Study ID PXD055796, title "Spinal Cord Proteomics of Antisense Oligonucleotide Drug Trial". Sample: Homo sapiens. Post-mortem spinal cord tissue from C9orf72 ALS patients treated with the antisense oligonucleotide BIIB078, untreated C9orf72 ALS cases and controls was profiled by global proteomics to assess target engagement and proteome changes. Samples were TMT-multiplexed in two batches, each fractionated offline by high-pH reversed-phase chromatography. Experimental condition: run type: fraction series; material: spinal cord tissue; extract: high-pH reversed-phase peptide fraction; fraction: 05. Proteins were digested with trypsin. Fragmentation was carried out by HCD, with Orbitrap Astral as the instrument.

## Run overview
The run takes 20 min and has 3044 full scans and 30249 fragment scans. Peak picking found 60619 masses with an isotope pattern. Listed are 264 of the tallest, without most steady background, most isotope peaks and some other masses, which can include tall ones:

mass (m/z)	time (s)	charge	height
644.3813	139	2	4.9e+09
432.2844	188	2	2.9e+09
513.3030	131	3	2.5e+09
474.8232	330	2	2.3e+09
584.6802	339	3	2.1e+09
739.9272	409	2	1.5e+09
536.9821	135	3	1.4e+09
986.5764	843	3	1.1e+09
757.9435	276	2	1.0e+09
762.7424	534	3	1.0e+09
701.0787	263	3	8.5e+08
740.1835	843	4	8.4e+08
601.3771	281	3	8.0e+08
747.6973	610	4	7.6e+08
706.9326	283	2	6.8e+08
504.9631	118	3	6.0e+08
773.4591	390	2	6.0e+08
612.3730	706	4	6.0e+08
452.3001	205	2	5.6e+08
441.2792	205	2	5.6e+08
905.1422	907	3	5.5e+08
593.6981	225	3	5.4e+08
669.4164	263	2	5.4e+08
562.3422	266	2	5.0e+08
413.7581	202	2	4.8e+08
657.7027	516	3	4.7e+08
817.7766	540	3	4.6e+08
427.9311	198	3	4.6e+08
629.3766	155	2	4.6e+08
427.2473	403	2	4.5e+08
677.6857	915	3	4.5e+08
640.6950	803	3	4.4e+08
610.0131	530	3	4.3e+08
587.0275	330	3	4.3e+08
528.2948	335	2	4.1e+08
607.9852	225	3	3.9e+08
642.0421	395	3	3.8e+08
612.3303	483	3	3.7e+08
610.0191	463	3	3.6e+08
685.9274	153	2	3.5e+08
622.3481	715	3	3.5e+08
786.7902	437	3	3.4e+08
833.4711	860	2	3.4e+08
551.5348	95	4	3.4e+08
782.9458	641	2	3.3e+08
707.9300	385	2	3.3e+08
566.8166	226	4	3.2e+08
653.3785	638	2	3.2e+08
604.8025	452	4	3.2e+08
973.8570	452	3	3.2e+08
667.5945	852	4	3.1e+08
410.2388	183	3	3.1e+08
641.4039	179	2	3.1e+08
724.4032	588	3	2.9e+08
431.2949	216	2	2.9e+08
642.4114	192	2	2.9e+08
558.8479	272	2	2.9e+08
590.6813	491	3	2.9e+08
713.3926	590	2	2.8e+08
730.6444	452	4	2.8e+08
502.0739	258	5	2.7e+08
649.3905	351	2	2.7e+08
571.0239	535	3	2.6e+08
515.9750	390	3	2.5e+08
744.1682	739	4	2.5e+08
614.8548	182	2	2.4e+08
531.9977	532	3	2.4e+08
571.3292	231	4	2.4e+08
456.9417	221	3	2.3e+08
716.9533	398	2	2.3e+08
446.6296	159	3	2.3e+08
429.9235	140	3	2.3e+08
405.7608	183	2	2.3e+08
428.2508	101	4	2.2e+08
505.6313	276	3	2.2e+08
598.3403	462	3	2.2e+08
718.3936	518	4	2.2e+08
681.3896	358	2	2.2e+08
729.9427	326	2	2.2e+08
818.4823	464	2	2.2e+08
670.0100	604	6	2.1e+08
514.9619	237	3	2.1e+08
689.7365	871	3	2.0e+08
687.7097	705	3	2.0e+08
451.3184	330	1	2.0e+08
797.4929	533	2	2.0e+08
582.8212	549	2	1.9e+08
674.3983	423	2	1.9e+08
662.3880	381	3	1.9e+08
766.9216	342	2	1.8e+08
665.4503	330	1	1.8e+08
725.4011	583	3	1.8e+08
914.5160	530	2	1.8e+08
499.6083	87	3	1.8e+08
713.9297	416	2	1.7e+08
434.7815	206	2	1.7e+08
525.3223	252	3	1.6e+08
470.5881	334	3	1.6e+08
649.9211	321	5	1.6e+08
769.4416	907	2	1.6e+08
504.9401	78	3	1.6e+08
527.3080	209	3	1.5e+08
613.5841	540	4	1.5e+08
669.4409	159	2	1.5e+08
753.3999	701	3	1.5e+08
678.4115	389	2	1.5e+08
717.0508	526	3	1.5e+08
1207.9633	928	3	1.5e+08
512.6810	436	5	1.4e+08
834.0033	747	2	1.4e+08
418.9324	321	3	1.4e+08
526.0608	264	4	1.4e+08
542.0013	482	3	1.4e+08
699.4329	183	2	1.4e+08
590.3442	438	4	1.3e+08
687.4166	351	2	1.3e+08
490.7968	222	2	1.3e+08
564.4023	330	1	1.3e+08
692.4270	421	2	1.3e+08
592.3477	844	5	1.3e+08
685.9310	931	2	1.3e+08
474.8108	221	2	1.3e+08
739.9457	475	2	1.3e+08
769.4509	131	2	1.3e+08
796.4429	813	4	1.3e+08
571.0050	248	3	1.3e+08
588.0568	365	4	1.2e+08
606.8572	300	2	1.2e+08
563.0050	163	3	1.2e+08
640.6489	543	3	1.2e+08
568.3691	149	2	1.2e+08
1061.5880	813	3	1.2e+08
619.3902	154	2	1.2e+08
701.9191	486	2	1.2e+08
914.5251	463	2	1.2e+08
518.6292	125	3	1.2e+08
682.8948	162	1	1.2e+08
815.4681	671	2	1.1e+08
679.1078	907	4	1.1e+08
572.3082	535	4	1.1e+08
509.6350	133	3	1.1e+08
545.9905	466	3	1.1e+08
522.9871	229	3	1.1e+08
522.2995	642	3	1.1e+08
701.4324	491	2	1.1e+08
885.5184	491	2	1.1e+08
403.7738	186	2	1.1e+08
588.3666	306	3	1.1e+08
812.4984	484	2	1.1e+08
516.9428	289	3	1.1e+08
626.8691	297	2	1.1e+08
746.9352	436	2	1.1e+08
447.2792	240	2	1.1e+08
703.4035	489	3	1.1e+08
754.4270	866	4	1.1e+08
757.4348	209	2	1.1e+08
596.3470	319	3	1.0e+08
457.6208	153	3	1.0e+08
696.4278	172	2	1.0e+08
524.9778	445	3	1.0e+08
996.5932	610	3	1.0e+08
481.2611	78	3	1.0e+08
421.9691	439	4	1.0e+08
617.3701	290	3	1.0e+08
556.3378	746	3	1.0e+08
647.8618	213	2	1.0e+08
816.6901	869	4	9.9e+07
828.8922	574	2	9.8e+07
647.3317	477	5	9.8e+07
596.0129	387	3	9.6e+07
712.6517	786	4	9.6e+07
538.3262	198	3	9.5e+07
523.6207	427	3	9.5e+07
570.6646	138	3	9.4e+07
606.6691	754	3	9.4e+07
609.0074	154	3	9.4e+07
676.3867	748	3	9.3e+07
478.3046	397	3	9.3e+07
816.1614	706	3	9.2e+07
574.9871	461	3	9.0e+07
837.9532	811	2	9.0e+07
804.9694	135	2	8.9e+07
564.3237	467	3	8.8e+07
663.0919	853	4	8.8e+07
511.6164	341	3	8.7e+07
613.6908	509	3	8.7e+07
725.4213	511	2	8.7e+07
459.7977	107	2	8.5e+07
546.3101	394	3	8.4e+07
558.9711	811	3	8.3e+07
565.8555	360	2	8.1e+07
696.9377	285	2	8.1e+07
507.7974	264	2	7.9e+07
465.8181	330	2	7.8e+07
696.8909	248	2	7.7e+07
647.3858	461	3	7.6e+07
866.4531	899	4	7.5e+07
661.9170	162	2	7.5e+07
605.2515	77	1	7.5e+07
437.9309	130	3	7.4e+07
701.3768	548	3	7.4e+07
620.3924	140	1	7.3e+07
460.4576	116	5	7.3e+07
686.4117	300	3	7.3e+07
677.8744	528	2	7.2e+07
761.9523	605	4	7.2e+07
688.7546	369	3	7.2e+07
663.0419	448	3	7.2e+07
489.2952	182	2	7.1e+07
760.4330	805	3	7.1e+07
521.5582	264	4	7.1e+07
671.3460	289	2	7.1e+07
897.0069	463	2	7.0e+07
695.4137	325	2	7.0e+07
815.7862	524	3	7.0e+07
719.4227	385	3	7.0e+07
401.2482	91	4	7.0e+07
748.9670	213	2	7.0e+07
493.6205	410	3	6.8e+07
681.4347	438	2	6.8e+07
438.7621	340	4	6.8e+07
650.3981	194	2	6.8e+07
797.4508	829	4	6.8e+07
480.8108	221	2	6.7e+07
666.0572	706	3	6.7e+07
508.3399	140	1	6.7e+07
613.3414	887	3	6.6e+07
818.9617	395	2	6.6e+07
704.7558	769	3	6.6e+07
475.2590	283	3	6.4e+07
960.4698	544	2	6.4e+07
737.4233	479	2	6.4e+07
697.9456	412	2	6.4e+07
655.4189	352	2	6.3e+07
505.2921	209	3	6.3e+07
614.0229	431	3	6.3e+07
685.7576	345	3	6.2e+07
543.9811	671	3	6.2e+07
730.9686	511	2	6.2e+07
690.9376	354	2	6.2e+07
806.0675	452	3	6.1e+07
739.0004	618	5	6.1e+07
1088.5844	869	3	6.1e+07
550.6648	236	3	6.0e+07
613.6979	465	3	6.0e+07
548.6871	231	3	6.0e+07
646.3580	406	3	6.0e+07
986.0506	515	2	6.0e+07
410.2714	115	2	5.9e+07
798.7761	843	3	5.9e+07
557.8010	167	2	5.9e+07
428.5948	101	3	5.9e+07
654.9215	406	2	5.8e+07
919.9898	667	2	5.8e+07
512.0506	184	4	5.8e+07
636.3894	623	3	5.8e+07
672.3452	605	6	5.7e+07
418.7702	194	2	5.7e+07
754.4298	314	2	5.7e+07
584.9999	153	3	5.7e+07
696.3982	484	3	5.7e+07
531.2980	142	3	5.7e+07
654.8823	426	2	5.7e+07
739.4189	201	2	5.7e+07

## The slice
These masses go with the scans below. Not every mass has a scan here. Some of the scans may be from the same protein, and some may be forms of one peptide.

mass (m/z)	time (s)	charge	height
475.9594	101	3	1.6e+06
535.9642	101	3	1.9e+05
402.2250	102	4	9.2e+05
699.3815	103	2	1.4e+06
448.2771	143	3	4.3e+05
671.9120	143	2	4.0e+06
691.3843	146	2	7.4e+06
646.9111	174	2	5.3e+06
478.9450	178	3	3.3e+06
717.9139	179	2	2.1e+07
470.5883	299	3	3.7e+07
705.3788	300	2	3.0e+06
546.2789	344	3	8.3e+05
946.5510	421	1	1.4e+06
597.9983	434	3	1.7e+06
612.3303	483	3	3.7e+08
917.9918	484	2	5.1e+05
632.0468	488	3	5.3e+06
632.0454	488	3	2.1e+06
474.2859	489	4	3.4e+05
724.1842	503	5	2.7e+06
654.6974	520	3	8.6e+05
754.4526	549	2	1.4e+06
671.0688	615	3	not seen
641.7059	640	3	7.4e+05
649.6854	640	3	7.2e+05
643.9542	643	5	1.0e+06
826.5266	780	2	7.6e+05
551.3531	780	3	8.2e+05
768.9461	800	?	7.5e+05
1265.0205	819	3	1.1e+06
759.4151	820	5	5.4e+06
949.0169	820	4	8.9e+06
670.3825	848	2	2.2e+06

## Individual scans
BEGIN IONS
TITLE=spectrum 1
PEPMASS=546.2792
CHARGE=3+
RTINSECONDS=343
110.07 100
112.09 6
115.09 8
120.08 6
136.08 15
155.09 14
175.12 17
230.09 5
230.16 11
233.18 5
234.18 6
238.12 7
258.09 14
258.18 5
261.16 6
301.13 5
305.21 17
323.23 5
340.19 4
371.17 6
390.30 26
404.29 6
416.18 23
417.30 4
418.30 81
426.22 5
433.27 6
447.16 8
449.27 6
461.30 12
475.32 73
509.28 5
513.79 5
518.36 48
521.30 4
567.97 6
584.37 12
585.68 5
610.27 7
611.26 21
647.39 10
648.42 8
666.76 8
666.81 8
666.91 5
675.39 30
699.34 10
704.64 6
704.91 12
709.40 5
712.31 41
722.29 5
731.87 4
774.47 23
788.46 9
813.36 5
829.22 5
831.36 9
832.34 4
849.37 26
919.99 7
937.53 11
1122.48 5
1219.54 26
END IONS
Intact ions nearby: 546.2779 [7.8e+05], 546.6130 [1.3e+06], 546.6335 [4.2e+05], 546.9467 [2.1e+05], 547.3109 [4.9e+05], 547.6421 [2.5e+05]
Top hit: [TMTpro]-LPC[Carbamidomethyl]LHTFC[Carbamidomethyl]ER - almost certain
From: Tripartite motif-containing protein 2 (TRIM2, Q9C040) (or a close relative)
Ions assigned:
| m/z | ion |
|---|---|
| 175.12 | y1 |
| 611.26 | y4 |
| 712.31 | y5 |
| 849.37 | y6 |
| 1122.48 | y8 |
| 1219.54 | y9 |
| 610.27 | y9++ |
| 418.30 | b1 |
| 675.39 | b3 |
| 788.46 | b4 |
| 513.79 | b6++ |
| 731.87 | b9++ |
| 447.16 | y3-NH3 |
| 831.36 | y6-H2O |
| 832.34 | y6-NH3 |
| 416.18 | y6-H2O++ |
| 390.30 | a1 |
| 647.39 | a3 |
| 230.09 | int PC[Carbamidomethyl]-CO |
| 258.09 | int PC[Carbamidomethyl] |
| 371.17 | int PC[Carbamidomethyl]L |
| 110.07 | imm H |
| 112.09 | imm R-NH3 |
| 120.08 | imm F |
| 305.21 | cleaved tag |

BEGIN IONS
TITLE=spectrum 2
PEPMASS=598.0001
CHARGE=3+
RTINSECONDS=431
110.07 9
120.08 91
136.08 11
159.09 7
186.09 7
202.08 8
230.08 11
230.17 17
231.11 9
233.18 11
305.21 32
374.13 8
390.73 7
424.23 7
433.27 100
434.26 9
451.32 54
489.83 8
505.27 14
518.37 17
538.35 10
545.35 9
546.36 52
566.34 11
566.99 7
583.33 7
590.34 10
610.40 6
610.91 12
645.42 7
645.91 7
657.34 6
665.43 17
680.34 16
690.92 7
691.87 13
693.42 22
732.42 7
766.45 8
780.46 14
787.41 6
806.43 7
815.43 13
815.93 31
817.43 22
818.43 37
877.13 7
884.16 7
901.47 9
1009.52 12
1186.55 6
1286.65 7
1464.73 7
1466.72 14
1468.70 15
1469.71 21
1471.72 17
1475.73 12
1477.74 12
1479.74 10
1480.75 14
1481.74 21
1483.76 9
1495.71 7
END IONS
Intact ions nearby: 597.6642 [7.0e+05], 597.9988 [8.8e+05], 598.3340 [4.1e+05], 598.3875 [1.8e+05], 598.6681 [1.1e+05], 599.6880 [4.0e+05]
Top hit: [TMTpro]-QIFSNDGQFK[TMTpro] - almost certain
From: Tripartite motif-containing protein 2 (TRIM2, Q9C040)
Ions assigned:
| m/z | ion |
|---|---|
| 451.32 | y1 |
| 433.27 | b1 |
| 546.36 | b2 |
| 693.42 | b3 |
| 780.46 | b4 |
| 1009.52 | b6 |
| 766.45 | y4-NH3 |
| 518.37 | a2 |
| 665.43 | a3 |
| 374.13 | int SNDG |
| 120.08 | imm F |
| 305.21 | cleaved tag |

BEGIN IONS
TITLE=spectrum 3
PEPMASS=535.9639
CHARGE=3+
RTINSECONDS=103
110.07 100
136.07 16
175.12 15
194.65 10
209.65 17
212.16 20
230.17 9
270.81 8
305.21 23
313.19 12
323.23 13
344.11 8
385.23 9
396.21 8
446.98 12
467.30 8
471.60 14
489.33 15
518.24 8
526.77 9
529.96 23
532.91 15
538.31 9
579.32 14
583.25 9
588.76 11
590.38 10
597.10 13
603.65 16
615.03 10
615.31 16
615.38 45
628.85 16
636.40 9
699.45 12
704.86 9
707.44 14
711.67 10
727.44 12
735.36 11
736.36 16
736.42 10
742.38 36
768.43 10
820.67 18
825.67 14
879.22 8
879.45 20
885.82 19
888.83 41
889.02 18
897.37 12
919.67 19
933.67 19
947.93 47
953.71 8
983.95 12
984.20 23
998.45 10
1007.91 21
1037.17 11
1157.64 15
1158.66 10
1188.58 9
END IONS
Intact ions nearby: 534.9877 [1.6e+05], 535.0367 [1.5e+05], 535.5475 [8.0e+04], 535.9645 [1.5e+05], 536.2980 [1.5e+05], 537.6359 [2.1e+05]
Top hit: [TMTpro]-LATHHYLYQR - almost certain
From: Metal transporter CNNM3 (CNNM3, Q8NE01)
Ions assigned:
| m/z | ion |
|---|---|
| 175.12 | y1 |
| 579.32 | y4 |
| 742.38 | y5 |
| 879.45 | y6 |
| 1188.58 | y9 |
| 489.33 | b2 |
| 590.38 | b3 |
| 727.44 | b4 |
| 699.45 | a4 |
| 529.96 | p-H2O+++ |
| 110.07 | imm H |
| 136.07 | imm Y |
| 305.21 | cleaved tag |

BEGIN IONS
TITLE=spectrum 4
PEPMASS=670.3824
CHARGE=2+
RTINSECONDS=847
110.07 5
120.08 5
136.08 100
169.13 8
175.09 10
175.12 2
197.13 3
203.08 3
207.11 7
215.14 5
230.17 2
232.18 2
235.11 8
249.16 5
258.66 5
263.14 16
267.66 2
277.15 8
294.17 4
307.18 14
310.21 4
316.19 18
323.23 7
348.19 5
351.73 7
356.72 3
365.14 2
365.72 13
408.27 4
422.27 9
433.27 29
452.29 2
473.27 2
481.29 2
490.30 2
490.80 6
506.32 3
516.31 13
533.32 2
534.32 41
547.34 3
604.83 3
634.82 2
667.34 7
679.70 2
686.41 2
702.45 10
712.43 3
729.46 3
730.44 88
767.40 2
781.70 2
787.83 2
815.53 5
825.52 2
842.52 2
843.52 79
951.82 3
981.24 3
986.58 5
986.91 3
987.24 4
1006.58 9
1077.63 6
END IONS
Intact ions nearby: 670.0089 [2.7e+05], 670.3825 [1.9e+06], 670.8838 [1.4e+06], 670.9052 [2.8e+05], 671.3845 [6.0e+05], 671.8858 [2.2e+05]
Top hit: [TMTpro]-QTPVLYAML - almost certain
From: Myelin protein P0 (MPZ, P25189)
Ions assigned:
| m/z | ion |
|---|---|
| 263.14 | y2 |
| 433.27 | b1 |
| 534.32 | b2 |
| 730.44 | b4 |
| 843.52 | b5 |
| 1006.58 | b6 |
| 1077.63 | b7 |
| 516.31 | b2-H2O |
| 712.43 | b4-H2O |
| 825.52 | b5-H2O |
| 506.32 | a2 |
| 702.45 | a4 |
| 815.53 | a5 |
| 169.13 | int PV-CO |
| 175.09 | int AM-CO |
| 197.13 | int PV |
| 203.08 | int AM |
| 207.11 | int YA-CO |
| 235.11 | int YA |
| 277.15 | int LY |
| 310.21 | int PVL |
| 348.19 | int LYA |
| 473.27 | int PVLY |
| 136.08 | imm Y |

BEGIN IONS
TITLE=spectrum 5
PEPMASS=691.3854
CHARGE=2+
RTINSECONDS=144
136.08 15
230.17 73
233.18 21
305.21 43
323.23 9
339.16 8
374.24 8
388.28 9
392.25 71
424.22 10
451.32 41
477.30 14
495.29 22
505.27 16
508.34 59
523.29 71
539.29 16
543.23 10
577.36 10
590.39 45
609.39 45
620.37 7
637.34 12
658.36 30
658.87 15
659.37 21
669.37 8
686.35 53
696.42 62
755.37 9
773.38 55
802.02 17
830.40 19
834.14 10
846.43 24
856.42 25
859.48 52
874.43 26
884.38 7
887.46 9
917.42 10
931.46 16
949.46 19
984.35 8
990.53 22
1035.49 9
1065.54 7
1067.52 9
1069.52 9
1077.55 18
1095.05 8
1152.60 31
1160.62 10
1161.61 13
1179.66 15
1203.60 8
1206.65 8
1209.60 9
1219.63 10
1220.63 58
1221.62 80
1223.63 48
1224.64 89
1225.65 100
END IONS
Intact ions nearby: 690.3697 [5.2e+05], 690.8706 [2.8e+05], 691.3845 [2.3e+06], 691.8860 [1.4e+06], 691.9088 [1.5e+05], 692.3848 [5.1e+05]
Top hit: [TMTpro]-SMYSTGK[TMTpro] - almost certain
From: Tripartite motif-containing protein 2 (TRIM2, Q9C040)
Ions assigned:
| m/z | ion |
|---|---|
| 451.32 | y1 |
| 508.34 | y2 |
| 609.39 | y3 |
| 696.42 | y4 |
| 859.48 | y5 |
| 990.53 | y6 |
| 392.25 | b1 |
| 523.29 | b2 |
| 686.35 | b3 |
| 773.38 | b4 |
| 874.43 | b5 |
| 931.46 | b6 |
| 505.27 | b2-H2O |
| 755.37 | b4-H2O |
| 856.42 | b5-H2O |
| 495.29 | a2 |
| 658.36 | a3 |
| 846.43 | a5 |
| 136.08 | imm Y |
| 305.21 | cleaved tag |

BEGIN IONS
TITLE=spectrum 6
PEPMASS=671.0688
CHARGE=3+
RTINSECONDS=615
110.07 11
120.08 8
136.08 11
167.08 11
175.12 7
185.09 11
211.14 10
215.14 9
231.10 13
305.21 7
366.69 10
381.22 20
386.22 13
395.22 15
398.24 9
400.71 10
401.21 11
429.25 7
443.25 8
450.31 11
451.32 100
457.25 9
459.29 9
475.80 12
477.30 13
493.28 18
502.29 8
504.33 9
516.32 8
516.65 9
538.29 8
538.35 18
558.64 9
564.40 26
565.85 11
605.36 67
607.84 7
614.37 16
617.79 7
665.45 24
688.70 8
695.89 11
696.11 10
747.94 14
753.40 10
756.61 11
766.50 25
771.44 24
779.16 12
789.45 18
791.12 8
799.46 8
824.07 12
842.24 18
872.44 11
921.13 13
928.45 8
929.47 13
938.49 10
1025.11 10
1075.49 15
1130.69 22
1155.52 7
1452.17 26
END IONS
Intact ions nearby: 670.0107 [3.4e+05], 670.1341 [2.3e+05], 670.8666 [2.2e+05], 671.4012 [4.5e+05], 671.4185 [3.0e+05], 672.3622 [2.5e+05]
Top hit: [TMTpro]-ATQPSLTELTTLK[TMTpro] - almost certain
From: Disks large-associated protein 1 (DLGAP1, O14490)
Ions assigned:
| m/z | ion |
|---|---|
| 451.32 | y1 |
| 564.40 | y2 |
| 665.45 | y3 |
| 766.50 | y4 |
| 477.30 | b2 |
| 605.36 | b3 |
| 459.29 | b2-H2O |
| 305.21 | cleaved tag |

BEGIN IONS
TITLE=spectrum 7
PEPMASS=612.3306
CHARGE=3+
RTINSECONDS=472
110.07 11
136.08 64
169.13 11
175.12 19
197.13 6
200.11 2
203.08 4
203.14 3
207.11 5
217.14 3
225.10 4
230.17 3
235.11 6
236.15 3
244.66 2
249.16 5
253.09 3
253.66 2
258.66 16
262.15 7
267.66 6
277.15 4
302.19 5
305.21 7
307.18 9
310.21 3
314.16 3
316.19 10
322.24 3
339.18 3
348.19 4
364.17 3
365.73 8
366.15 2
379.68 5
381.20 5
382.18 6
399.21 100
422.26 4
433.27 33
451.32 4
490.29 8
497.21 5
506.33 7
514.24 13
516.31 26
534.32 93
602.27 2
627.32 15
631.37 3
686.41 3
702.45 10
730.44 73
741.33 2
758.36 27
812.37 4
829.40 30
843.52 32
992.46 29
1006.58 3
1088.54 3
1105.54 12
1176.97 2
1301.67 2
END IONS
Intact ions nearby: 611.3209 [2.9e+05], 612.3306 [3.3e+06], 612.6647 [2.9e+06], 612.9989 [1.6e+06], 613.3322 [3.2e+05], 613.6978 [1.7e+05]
Against scan 4, this peptide measures about 495.22 Da heavier. The peaks in common include scan 4's b1, b2, b4, b5 and b6. Shifted by that mass: that scan's y2 to 758.36 (y6 here).
Top hit: [TMTpro]-QTPVLYAMLDHSR - almost certain
From: Myelin protein P0 (MPZ, P25189)
Ions assigned:
| m/z | ion |
|---|---|
| 175.12 | y1 |
| 262.15 | y2 |
| 399.21 | y3 |
| 200.11 | y3++ |
| 514.24 | y4 |
| 627.32 | y5 |
| 314.16 | y5++ |
| 758.36 | y6 |
| 379.68 | y6++ |
| 829.40 | y7 |
| 992.46 | y8 |
| 1105.54 | y9 |
| 1301.67 | y11 |
| 433.27 | b1 |
| 534.32 | b2 |
| 631.37 | b3 |
| 730.44 | b4 |
| 843.52 | b5 |
| 1006.58 | b6 |
| 381.20 | y3-H2O |
| 382.18 | y3-NH3 |
| 497.21 | y4-NH3 |
| 741.33 | y6-NH3 |
| 812.37 | y7-NH3 |
| 516.31 | b2-H2O |
| 506.33 | a2 |
| 702.45 | a4 |
| 169.13 | int PV-CO |
| 197.13 | int PV |
| 203.08 | int AM |
| 207.11 | int YA-CO |
| 225.10 | int HS |
| 235.11 | int YA |
| 249.16 | int LY-CO |
| 253.09 | int DH |
| 277.15 | int LY |
| 310.21 | int PVL |
| 348.19 | int LYA |
| 366.15 | int YAM |
| 110.07 | imm H |
| 136.08 | imm Y |
| 305.21 | cleaved tag |

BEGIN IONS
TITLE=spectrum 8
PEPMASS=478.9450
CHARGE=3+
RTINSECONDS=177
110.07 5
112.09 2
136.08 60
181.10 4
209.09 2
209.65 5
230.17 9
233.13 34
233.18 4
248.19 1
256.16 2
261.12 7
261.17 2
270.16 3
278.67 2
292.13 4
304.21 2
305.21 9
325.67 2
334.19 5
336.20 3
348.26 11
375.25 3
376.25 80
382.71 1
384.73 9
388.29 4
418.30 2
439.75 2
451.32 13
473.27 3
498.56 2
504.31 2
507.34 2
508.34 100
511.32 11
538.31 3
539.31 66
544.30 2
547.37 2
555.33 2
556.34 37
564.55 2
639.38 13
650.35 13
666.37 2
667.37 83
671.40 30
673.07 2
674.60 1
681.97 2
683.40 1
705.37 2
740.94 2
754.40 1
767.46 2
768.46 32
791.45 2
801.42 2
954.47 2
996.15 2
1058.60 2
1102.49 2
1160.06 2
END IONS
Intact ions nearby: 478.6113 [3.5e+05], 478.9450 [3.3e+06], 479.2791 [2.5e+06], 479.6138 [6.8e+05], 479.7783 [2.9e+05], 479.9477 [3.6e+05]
Top hit: [TMTpro]-AYQPYGK[TMTpro] - almost certain
From: Protein kinase C alpha type (PRKCA, P17252) (or a close relative)
Ions assigned:
| m/z | ion |
|---|---|
| 451.32 | y1 |
| 508.34 | y2 |
| 671.40 | y3 |
| 336.20 | y3++ |
| 768.46 | y4 |
| 384.73 | y4++ |
| 376.25 | b1 |
| 539.31 | b2 |
| 667.37 | b3 |
| 650.35 | b3-NH3 |
| 348.26 | a1 |
| 511.32 | a2 |
| 639.38 | a3 |
| 473.27 | p-NH3+++ |
| 233.13 | int PY-CO |
| 261.12 | int PY |
| 292.13 | int YQ |
| 136.08 | imm Y |
| 305.21 | cleaved tag |

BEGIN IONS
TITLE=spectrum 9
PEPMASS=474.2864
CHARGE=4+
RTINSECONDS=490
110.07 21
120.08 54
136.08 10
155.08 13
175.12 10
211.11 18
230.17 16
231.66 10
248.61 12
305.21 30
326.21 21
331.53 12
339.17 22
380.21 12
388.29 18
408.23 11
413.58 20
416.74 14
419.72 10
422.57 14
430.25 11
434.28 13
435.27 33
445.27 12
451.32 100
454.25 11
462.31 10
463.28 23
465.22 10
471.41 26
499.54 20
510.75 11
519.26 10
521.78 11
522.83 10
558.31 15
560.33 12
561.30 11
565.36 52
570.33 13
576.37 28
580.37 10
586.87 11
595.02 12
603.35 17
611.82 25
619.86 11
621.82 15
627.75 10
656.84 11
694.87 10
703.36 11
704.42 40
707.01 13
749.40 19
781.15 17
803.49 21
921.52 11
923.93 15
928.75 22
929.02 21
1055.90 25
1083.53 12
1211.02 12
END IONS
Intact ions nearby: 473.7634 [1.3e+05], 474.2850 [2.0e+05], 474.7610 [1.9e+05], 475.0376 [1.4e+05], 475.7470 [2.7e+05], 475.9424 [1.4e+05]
Top hit: [TMTpro]-ASLQVQLDAVNK[TMTpro] - almost certain
From: Tripartite motif-containing protein 2 (TRIM2, Q9C040)
Ions assigned:
| m/z | ion |
|---|---|
| 451.32 | y1 |
| 565.36 | y2 |
| 463.28 | b2 |
| 576.37 | b3 |
| 704.42 | b4 |
| 803.49 | b5 |
| 445.27 | b2-H2O |
| 305.21 | cleaved tag |

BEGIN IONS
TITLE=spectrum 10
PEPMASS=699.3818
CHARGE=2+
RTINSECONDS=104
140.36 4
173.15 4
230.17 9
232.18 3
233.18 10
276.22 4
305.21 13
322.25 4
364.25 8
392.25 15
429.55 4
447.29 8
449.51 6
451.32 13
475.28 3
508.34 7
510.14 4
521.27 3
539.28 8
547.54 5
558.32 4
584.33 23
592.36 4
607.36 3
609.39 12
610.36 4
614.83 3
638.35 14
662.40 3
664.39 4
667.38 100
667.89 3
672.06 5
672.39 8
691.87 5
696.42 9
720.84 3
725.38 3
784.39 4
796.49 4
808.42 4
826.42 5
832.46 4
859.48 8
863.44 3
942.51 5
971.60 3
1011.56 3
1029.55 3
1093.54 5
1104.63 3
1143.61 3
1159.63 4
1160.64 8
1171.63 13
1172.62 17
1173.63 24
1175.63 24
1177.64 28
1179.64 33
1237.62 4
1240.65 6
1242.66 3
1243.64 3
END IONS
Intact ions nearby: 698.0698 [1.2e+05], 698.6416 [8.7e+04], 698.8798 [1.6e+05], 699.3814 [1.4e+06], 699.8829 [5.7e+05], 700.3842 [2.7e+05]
Relative to scan 5, this peptide measures about 15.99 Da heavier. The peaks in common include scan 5's b1, y1, y2, y3, y4 and y5. Shifted by that mass: scan 5's b2 to 539.28.
Top hit: [TMTpro]-SM[Oxidation]YSTGK[TMTpro] - almost certain
From: Tripartite motif-containing protein 2 (TRIM2, Q9C040)
Ions assigned:
| m/z | ion |
|---|---|
| 451.32 | y1 |
| 508.34 | y2 |
| 609.39 | y3 |
| 696.42 | y4 |
| 859.48 | y5 |
| 392.25 | b1 |
| 539.28 | b2 |
| 592.36 | y3-NH3 |
| 475.28 | b2-CH4SO |
| 521.27 | b2-H2O |
| 638.35 | b3-CH4SO |
| 725.38 | b4-CH4SO |
| 826.42 | b5-CH4SO |
| 364.25 | a1 |
| 667.38 | p-CH4SO++ |
| 305.21 | cleaved tag |

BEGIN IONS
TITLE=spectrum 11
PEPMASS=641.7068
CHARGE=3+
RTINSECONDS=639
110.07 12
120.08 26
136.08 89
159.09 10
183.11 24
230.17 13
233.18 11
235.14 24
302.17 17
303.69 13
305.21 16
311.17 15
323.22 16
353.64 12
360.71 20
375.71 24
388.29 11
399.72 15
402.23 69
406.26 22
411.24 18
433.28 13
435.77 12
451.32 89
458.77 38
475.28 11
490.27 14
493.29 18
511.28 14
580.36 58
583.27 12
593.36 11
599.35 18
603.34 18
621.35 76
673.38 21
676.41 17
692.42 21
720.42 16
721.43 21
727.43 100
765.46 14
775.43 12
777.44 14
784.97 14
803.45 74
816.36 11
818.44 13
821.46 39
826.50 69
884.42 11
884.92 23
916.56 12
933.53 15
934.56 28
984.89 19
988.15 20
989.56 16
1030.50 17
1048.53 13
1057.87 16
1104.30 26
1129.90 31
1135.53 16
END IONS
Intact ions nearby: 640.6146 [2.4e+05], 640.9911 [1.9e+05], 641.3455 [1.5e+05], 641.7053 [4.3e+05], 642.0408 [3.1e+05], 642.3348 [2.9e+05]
Top hit: [TMTpro]-TSQVTLYVFEK[TMTpro] - almost certain
From: Myelin protein P0 (MPZ, P25189)
Ions assigned:
| m/z | ion |
|---|---|
| 451.32 | y1 |
| 580.36 | y2 |
| 727.43 | y3 |
| 826.50 | y4 |
| 989.56 | y5 |
| 406.26 | b1 |
| 493.29 | b2 |
| 621.35 | b3 |
| 720.42 | b4 |
| 821.46 | b5 |
| 934.56 | b6 |
| 475.28 | b2-H2O |
| 603.34 | b3-H2O |
| 803.45 | b5-H2O |
| 593.36 | a3 |
| 692.42 | a4 |
| 120.08 | imm F |
| 136.08 | imm Y |
| 305.21 | cleaved tag |

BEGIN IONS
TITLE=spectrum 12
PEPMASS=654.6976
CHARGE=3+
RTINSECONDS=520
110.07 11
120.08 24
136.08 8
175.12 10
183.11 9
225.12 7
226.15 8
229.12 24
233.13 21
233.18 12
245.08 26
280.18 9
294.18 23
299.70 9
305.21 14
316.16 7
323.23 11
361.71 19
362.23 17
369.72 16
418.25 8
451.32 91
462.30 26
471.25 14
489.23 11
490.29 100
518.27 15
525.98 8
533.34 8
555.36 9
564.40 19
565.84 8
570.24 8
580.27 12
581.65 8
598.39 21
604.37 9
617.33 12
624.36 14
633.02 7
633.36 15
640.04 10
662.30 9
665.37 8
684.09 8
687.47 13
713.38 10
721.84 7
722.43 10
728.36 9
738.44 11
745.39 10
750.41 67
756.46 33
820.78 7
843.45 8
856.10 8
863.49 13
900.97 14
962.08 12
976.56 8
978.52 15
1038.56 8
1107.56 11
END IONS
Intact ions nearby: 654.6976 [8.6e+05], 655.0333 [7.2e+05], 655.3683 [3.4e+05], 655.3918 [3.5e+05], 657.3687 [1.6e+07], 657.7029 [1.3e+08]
Top hit: [TMTpro]-GQPYIDEVGTFK[TMTpro] - almost certain
From: Myelin protein P0 (MPZ, P25189)
Ions assigned:
| m/z | ion |
|---|---|
| 451.32 | y1 |
| 598.39 | y2 |
| 299.70 | y2++ |
| 756.46 | y4 |
| 362.23 | b1 |
| 490.29 | b2 |
| 750.41 | b4 |
| 863.49 | b5 |
| 978.52 | b6 |
| 1107.56 | b7 |
| 738.44 | y4-H2O |
| 369.72 | y4-H2O++ |
| 462.30 | a2 |
| 229.12 | int ID |
| 245.08 | int DE |
| 489.23 | int PYID |
| 120.08 | imm F |
| 136.08 | imm Y |
| 305.21 | cleaved tag |

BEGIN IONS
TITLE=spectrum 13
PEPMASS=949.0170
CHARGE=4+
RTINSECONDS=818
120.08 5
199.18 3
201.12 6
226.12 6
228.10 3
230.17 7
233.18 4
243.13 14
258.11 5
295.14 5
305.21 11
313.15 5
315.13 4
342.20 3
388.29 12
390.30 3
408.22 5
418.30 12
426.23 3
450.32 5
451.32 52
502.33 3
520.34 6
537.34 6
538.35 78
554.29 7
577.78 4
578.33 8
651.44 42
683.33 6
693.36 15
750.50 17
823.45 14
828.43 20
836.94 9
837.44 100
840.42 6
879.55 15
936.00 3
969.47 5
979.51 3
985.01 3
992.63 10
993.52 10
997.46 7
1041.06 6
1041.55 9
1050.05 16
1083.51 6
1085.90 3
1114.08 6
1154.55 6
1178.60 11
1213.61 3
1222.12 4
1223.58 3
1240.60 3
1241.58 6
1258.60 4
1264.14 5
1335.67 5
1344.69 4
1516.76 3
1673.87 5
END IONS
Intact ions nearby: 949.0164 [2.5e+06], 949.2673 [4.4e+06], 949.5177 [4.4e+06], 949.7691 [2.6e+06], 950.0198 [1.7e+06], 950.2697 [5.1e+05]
Top hit: [TMTpro]-IC[Carbamidomethyl]DFENASK[TMTpro]PQSIQESTGSIIEVLSK[TMTpro] - almost certain
From: Peroxisomal multifunctional enzyme type 2 (HSD17B4, P51659)
Ions assigned:
| m/z | ion |
|---|---|
| 451.32 | y1 |
| 538.35 | y2 |
| 651.44 | y3 |
| 750.50 | y4 |
| 879.55 | y5 |
| 992.63 | y6 |
| 418.30 | b1 |
| 578.33 | b2 |
| 693.36 | b3 |
| 840.42 | b4 |
| 969.47 | b5 |
| 1083.51 | b6 |
| 1154.55 | b7 |
| 1241.58 | b8 |
| 1673.87 | b9 |
| 837.44 | b9++ |
| 993.52 | b12++ |
| 1050.05 | b13++ |
| 1114.08 | b14++ |
| 1178.60 | b15++ |
| 1222.12 | b16++ |
| 520.34 | y2-H2O |
| 1223.58 | b8-H2O |
| 828.43 | b9-H2O++ |
| 1041.06 | b13-H2O++ |
| 1041.55 | b13-NH3++ |
| 1213.61 | b16-NH3++ |
| 1264.14 | b17-NH3++ |
| 1335.67 | b19-H2O++ |
| 390.30 | a1 |
| 201.12 | int SI |
| 226.12 | int PQ |
| 243.13 | int IE |
| 258.11 | int QE |
| 295.14 | int PQS-H2O |
| 313.15 | int PQS |
| 315.13 | int ENA |
| 342.20 | int IEV |
| 426.23 | int PQSI |
| 554.29 | int PQSIQ |
| 683.33 | int PQSIQE |
| 120.08 | imm F |
| 305.21 | cleaved tag |

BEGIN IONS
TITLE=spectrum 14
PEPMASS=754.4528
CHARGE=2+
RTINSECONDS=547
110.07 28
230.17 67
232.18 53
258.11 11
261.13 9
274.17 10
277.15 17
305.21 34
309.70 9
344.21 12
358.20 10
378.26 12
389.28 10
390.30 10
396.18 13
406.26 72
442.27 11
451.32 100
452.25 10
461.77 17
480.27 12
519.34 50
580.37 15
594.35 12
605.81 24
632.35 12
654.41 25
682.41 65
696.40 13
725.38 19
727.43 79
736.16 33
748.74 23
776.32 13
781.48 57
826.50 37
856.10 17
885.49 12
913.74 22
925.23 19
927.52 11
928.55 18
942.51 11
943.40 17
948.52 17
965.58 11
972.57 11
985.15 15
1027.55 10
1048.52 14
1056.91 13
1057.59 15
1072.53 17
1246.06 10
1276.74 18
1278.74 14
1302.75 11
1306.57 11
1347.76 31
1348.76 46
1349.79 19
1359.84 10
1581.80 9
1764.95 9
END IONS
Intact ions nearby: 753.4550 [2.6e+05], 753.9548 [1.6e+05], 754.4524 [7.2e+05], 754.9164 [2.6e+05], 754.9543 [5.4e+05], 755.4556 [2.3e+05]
Compared with scan 11, this peptide measures about 415.21 Da lighter. Shared peaks include scan 11's b1, y1, y3 and y4. Moved by the same mass: that scan's b6 to 519.34 (b2 here).
Top hit: [TMTpro]-TLYVFEK[TMTpro] - almost certain
From: Myelin protein P0 (MPZ, P25189)
Ions assigned:
| m/z | ion |
|---|---|
| 451.32 | y1 |
| 727.43 | y3 |
| 826.50 | y4 |
| 406.26 | b1 |
| 519.34 | b2 |
| 682.41 | b3 |
| 781.48 | b4 |
| 928.55 | b5 |
| 1057.59 | b6 |
| 378.26 | a1 |
| 654.41 | a3 |
| 305.21 | cleaved tag |

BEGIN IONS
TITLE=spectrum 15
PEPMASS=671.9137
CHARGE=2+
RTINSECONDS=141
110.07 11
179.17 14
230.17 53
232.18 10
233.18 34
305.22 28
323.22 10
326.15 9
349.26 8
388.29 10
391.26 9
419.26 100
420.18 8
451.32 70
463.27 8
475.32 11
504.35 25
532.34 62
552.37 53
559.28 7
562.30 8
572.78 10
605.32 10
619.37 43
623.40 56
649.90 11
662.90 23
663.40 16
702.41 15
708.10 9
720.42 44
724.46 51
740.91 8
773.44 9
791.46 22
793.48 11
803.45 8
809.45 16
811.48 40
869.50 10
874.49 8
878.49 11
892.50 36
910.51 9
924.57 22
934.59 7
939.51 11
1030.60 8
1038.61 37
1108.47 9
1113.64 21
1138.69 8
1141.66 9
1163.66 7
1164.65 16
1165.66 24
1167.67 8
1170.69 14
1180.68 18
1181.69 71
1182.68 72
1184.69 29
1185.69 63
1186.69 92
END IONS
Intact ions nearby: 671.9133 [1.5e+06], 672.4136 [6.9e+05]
Top hit: [TMTpro]-NLSTATK[TMTpro] - almost certain
From: Prefoldin subunit 3 (VBP1, P61758)
Ions assigned:
| m/z | ion |
|---|---|
| 451.32 | y1 |
| 552.37 | y2 |
| 623.40 | y3 |
| 724.46 | y4 |
| 811.48 | y5 |
| 924.57 | y6 |
| 419.26 | b1 |
| 532.34 | b2 |
| 619.37 | b3 |
| 720.42 | b4 |
| 791.46 | b5 |
| 892.50 | b6 |
| 793.48 | y5-H2O |
| 702.41 | b4-H2O |
| 773.44 | b5-H2O |
| 874.49 | b6-H2O |
| 391.26 | a1 |
| 504.35 | a2 |
| 662.90 | p-H2O++ |
| 663.40 | p-NH3++ |

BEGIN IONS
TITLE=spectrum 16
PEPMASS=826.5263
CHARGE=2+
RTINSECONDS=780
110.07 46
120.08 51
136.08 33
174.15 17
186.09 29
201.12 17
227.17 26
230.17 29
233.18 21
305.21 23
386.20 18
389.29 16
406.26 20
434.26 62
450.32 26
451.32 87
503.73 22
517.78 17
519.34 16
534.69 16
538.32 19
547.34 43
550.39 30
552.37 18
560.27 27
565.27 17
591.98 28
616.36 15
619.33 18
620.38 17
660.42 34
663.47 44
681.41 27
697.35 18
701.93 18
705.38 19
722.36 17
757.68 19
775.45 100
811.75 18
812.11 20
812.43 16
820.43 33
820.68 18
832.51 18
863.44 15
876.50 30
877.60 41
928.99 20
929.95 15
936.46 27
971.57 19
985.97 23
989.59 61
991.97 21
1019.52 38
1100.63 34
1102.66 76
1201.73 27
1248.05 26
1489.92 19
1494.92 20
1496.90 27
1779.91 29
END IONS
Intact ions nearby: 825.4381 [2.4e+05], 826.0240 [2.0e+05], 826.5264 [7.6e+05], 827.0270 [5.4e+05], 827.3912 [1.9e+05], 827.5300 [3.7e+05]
Top hit: [TMTpro]-ELIDTILVK[TMTpro] - almost certain
From: Baculoviral IAP repeat-containing protein 2 (BIRC2, Q13490) (or a close relative)
Ions assigned:
| m/z | ion |
|---|---|
| 451.32 | y1 |
| 550.39 | y2 |
| 663.47 | y3 |
| 877.60 | y5 |
| 434.26 | b1 |
| 547.34 | b2 |
| 660.42 | b3 |
| 775.45 | b4 |
| 876.50 | b5 |
| 989.59 | b6 |
| 1102.66 | b7 |
| 1201.73 | b8 |
| 971.57 | b6-H2O |
| 406.26 | a1 |
| 519.34 | a2 |
| 305.21 | cleaved tag |

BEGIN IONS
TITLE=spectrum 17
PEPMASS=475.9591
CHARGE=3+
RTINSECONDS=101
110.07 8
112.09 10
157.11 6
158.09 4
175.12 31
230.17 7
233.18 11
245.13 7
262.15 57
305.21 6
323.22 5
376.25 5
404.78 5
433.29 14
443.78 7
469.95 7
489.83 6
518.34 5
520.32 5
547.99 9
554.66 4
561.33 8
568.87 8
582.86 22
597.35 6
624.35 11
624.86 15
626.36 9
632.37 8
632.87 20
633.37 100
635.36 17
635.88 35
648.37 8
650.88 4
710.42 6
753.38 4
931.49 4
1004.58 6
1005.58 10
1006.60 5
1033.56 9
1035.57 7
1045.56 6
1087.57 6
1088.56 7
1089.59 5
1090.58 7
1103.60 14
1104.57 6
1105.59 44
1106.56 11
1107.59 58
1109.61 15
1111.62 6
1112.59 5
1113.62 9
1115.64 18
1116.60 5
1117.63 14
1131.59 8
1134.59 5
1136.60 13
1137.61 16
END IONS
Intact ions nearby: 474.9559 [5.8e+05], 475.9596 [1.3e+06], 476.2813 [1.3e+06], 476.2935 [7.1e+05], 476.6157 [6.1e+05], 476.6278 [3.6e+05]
Top hit: [TMTpro]-AK[TMTpro]GLGESR - almost certain
From: Myelin protein P0 (MPZ, P25189)
Ions assigned:
| m/z | ion |
|---|---|
| 175.12 | y1 |
| 262.15 | y2 |
| 376.25 | b1 |
| 404.78 | b2++ |
| 433.29 | b3++ |
| 489.83 | b4++ |
| 518.34 | b5++ |
| 582.86 | b6++ |
| 157.11 | y1-H2O |
| 158.09 | y1-NH3 |
| 245.13 | y2-NH3 |
| 469.95 | p-H2O+++ |
| 112.09 | imm R-NH3 |
| 305.21 | cleaved tag |

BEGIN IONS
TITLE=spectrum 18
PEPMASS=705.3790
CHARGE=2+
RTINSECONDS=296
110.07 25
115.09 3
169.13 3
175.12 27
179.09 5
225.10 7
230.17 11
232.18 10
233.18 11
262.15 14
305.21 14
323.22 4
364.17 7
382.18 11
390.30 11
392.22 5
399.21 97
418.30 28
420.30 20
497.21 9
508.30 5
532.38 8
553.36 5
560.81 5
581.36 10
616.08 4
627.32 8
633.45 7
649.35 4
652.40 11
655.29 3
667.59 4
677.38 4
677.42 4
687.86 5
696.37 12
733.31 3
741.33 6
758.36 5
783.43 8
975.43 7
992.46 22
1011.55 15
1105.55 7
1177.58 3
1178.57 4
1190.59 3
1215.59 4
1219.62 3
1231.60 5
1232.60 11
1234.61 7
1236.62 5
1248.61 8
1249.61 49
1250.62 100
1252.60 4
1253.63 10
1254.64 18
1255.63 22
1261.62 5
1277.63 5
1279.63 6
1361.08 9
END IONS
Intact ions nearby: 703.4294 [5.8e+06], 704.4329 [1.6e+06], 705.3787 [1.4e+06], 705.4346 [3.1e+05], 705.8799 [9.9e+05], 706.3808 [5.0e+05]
Compared with scan 7, this peptide measures about 425.23 Da lighter. Recurring here: that scan's y1, y2, y3, y5, y6 and y8. Moved by the same mass: scan 7's b5 to 418.30 (b1 here), b6 to 581.36 (b2 here).
Top hit: [TMTpro]-LYAMLDHSR - almost certain
From: Myelin protein P0 (MPZ, P25189)
Ions assigned:
| m/z | ion |
|---|---|
| 175.12 | y1 |
| 262.15 | y2 |
| 399.21 | y3 |
| 627.32 | y5 |
| 758.36 | y6 |
| 992.46 | y8 |
| 418.30 | b1 |
| 581.36 | b2 |
| 652.40 | b3 |
| 783.43 | b4 |
| 1011.55 | b6 |
| 382.18 | y3-NH3 |
| 497.21 | y4-NH3 |
| 741.33 | y6-NH3 |
| 975.43 | y8-NH3 |
| 390.30 | a1 |
| 553.36 | a2 |
| 696.37 | p-H2O++ |
| 225.10 | int HS |
| 110.07 | imm H |
| 305.21 | cleaved tag |

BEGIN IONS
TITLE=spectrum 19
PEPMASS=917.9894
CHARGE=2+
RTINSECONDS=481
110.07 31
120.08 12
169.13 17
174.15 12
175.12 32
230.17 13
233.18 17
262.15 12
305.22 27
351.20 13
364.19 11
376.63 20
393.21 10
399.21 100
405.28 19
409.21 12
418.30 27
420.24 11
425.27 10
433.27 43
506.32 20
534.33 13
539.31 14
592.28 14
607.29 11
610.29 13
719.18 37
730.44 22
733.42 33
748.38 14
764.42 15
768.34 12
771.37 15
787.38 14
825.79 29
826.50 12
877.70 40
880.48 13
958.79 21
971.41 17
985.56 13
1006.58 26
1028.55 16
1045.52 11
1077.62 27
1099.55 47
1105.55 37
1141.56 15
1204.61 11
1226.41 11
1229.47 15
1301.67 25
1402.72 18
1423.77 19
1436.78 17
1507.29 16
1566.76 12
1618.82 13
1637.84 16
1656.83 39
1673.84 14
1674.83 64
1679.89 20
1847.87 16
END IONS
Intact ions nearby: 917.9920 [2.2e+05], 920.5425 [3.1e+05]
The same neutral mass as scan 7, in a different charge state and at about the same time. Shared peaks include scan 7's b2, b4, b6, y1, y2, y3, y9 and y11.
Top hit: [TMTpro]-QTPVLYAMLDHSR - almost certain
From: Myelin protein P0 (MPZ, P25189)
Ions assigned:
| m/z | ion |
|---|---|
| 175.12 | y1 |
| 262.15 | y2 |
| 399.21 | y3 |
| 1105.55 | y9 |
| 1204.61 | y10 |
| 1301.67 | y11 |
| 1402.72 | y12 |
| 433.27 | b1 |
| 534.33 | b2 |
| 730.44 | b4 |
| 1006.58 | b6 |
| 1077.62 | b7 |
| 1436.78 | b10 |
| 610.29 | y5-NH3 |
| 826.50 | b5-NH3 |
| 405.28 | a1 |
| 506.32 | a2 |
| 110.07 | imm H |
| 305.22 | cleaved tag |

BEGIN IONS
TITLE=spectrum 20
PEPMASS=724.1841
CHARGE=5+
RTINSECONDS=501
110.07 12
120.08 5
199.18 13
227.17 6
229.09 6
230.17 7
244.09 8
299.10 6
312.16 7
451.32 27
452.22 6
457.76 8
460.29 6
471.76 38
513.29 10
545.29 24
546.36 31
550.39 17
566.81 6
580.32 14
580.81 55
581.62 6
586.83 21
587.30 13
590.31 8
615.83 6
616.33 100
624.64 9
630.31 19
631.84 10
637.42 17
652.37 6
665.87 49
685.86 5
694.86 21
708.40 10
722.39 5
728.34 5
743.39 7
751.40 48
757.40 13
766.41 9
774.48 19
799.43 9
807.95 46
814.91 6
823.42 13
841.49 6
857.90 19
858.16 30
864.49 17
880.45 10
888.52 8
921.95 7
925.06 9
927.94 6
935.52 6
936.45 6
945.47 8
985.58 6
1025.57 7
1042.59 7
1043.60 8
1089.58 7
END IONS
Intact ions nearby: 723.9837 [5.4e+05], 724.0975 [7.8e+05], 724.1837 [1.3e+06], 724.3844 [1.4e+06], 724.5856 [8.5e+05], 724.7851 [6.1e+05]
Top hit: [TMTpro]-QFAGPHFAAVNSNNEIIITDFHNHSVK[TMTpro] at M+1 - almost certain
From: Tripartite motif-containing protein 2 (TRIM2, Q9C040)
Ions assigned:
| m/z | ion |
|---|---|
| 451.32 | y1 |
| 550.39 | y2 |
| 637.42 | y3 |
| 774.48 | y4 |
| 888.52 | y5 |
| 1025.57 | y6 |
| 513.29 | y6++ |
| 586.83 | y7++ |
| 694.86 | y9++ |
| 751.40 | y10++ |
| 807.95 | y11++ |
| 864.49 | y12++ |
| 708.40 | b4 |
| 471.76 | b6++ |
| 1089.58 | b7 |
| 545.29 | b7++ |
| 580.81 | b8++ |
| 616.33 | b9++ |
| 665.87 | b10++ |
| 766.41 | b12++ |
| 823.42 | b13++ |
| 880.45 | b14++ |
| 685.86 | y9-H2O++ |
| 799.43 | y11-NH3++ |
| 757.40 | b12-H2O++ |
| 814.91 | b13-NH3++ |
| 936.45 | b15-NH3++ |
| 199.18 | int II-CO |
| 227.17 | int II |
| 229.09 | int NN |
| 244.09 | int NE |
| 110.07 | imm H |
| 120.08 | imm F |

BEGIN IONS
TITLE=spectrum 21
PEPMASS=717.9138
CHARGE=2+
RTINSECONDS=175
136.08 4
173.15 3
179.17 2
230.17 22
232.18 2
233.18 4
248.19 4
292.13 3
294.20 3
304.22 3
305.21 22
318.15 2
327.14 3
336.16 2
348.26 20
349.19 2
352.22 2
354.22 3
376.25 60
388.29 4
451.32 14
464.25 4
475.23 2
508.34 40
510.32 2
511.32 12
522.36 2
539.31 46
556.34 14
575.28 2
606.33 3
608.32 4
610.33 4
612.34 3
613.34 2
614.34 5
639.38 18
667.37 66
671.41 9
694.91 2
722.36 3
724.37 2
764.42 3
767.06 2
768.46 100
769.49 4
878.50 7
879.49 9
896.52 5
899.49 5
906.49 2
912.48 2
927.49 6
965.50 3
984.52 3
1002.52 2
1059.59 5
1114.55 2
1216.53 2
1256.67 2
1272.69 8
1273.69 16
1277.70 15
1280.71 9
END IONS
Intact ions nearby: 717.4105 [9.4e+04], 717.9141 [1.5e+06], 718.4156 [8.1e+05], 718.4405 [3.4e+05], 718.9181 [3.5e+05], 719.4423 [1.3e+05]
The same neutral mass as scan 8, at another charge and at about the same time. Recurring here: scan 8's b1, b2, b3, y1, y2, y3 and y4.
Top hit: [TMTpro]-AYQPYGK[TMTpro] - almost certain
From: Protein kinase C alpha type (PRKCA, P17252) (or a close relative)
Ions assigned:
| m/z | ion |
|---|---|
| 451.32 | y1 |
| 508.34 | y2 |
| 671.41 | y3 |
| 768.46 | y4 |
| 896.52 | y5 |
| 1059.59 | y6 |
| 376.25 | b1 |
| 539.31 | b2 |
| 667.37 | b3 |
| 764.42 | b4 |
| 927.49 | b5 |
| 984.52 | b6 |
| 879.49 | y5-NH3 |
| 348.26 | a1 |
| 511.32 | a2 |
| 639.38 | a3 |
| 292.13 | int YQ |
| 318.15 | int PYG |
| 136.08 | imm Y |
| 305.21 | cleaved tag |

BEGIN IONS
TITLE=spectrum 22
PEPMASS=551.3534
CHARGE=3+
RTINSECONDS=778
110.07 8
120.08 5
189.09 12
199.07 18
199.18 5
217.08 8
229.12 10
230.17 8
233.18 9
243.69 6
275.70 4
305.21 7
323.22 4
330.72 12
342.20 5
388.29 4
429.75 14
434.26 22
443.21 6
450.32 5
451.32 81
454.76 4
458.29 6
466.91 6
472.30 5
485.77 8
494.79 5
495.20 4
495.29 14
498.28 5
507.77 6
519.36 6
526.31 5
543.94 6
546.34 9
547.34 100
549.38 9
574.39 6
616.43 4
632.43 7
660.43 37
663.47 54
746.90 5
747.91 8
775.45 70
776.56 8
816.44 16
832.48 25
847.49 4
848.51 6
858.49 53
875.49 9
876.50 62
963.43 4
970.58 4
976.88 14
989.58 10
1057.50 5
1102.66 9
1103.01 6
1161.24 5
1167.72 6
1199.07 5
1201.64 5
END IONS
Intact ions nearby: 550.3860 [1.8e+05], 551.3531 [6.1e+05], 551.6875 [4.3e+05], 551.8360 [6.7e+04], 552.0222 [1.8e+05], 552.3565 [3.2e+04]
Same neutral mass as scan 16, in a different charge state and at about the same time. The peaks in common include that scan's b2, b3, b4, b5, b6, b7, y1 and y3.
Top hit: [TMTpro]-ELIDTILVK[TMTpro] - almost certain
From: Baculoviral IAP repeat-containing protein 2 (BIRC2, Q13490) (or a close relative)
Ions assigned:
| m/z | ion |
|---|---|
| 451.32 | y1 |
| 275.70 | y2++ |
| 663.47 | y3 |
| 776.56 | y4 |
| 434.26 | b1 |
| 547.34 | b2 |
| 660.43 | b3 |
| 775.45 | b4 |
| 876.50 | b5 |
| 989.58 | b6 |
| 1102.66 | b7 |
| 858.49 | b5-H2O |
| 632.43 | a3 |
| 189.09 | int DT-CO |
| 199.07 | int DT-H2O |
| 217.08 | int DT |
| 229.12 | int ID |
| 342.20 | int LID |
| 305.21 | cleaved tag |

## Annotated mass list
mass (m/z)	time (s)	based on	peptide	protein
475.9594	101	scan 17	[TMTpro]-AK[TMTpro]GLGESR	MPZ
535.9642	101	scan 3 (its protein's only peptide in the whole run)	[TMTpro]-LATHHYLYQR	CNNM3 (rests on one peptide)
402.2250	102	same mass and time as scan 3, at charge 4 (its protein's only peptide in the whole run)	[TMTpro]-LATHHYLYQR	CNNM3 (rests on one peptide)
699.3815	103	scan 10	[TMTpro]-SM[Oxidation]YSTGK[TMTpro]	TRIM2
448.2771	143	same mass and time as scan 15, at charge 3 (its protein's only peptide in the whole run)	[TMTpro]-NLSTATK[TMTpro]	VBP1 (rests on one peptide)
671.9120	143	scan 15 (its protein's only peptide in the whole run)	[TMTpro]-NLSTATK[TMTpro]	VBP1 (rests on one peptide)
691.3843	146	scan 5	[TMTpro]-SMYSTGK[TMTpro]	TRIM2
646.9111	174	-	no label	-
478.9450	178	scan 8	[TMTpro]-AYQPYGK[TMTpro]	PRKCA (or a close relative)
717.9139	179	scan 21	[TMTpro]-AYQPYGK[TMTpro]	PRKCA (or a close relative)
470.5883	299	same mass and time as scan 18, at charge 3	[TMTpro]-LYAMLDHSR	MPZ
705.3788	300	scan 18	[TMTpro]-LYAMLDHSR	MPZ
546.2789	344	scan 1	[TMTpro]-LPC[Carbamidomethyl]LHTFC[Carbamidomethyl]ER	TRIM2 (or a close relative)
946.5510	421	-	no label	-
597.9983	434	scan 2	[TMTpro]-QIFSNDGQFK[TMTpro]	TRIM2
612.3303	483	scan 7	[TMTpro]-QTPVLYAMLDHSR	MPZ
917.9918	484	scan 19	[TMTpro]-QTPVLYAMLDHSR	MPZ
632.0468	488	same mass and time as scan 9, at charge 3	[TMTpro]-ASLQVQLDAVNK[TMTpro]	TRIM2
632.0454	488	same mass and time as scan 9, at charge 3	[TMTpro]-ASLQVQLDAVNK[TMTpro]	TRIM2
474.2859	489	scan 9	[TMTpro]-ASLQVQLDAVNK[TMTpro]	TRIM2
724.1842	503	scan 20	[TMTpro]-QFAGPHFAAVNSNNEIIITDFHNHSVK[TMTpro] at M+1	TRIM2
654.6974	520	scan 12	[TMTpro]-GQPYIDEVGTFK[TMTpro]	MPZ
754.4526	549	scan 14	[TMTpro]-TLYVFEK[TMTpro]	MPZ
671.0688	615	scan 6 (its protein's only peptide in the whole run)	[TMTpro]-ATQPSLTELTTLK[TMTpro]	DLGAP1 (rests on one peptide)
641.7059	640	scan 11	[TMTpro]-TSQVTLYVFEK[TMTpro]	MPZ
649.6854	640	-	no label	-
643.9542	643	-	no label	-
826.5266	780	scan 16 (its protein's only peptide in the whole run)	[TMTpro]-ELIDTILVK[TMTpro]	BIRC2 (or a close relative) (rests on one peptide)
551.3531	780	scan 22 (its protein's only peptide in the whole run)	[TMTpro]-ELIDTILVK[TMTpro]	BIRC2 (or a close relative) (rests on one peptide)
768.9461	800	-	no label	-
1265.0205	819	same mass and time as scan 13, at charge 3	[TMTpro]-IC[Carbamidomethyl]DFENASK[TMTpro]PQSIQESTGSIIEVLSK[TMTpro]	HSD17B4
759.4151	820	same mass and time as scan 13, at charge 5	[TMTpro]-IC[Carbamidomethyl]DFENASK[TMTpro]PQSIQESTGSIIEVLSK[TMTpro]	HSD17B4
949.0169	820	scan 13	[TMTpro]-IC[Carbamidomethyl]DFENASK[TMTpro]PQSIQESTGSIIEVLSK[TMTpro]	HSD17B4
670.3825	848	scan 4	[TMTpro]-QTPVLYAML	MPZ

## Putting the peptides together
- Scans 1, 2, 5, 9, 10 and 20: 5 peptides of Tripartite motif-containing protein 2 (TRIM2, Q9C040). These scans cover residues 36-45, 163-174, 456-462, 511-520 and 621-647 of its 744 residues. 1 of the peptides could also come from a close relative.
- Scans 4, 7, 11, 12, 14, 17, 18 and 19: 7 peptides of Myelin protein P0 (MPZ, P25189). These scans cover residues 85-96, 139-149, 215-227 and 237-244 of its 248 residues.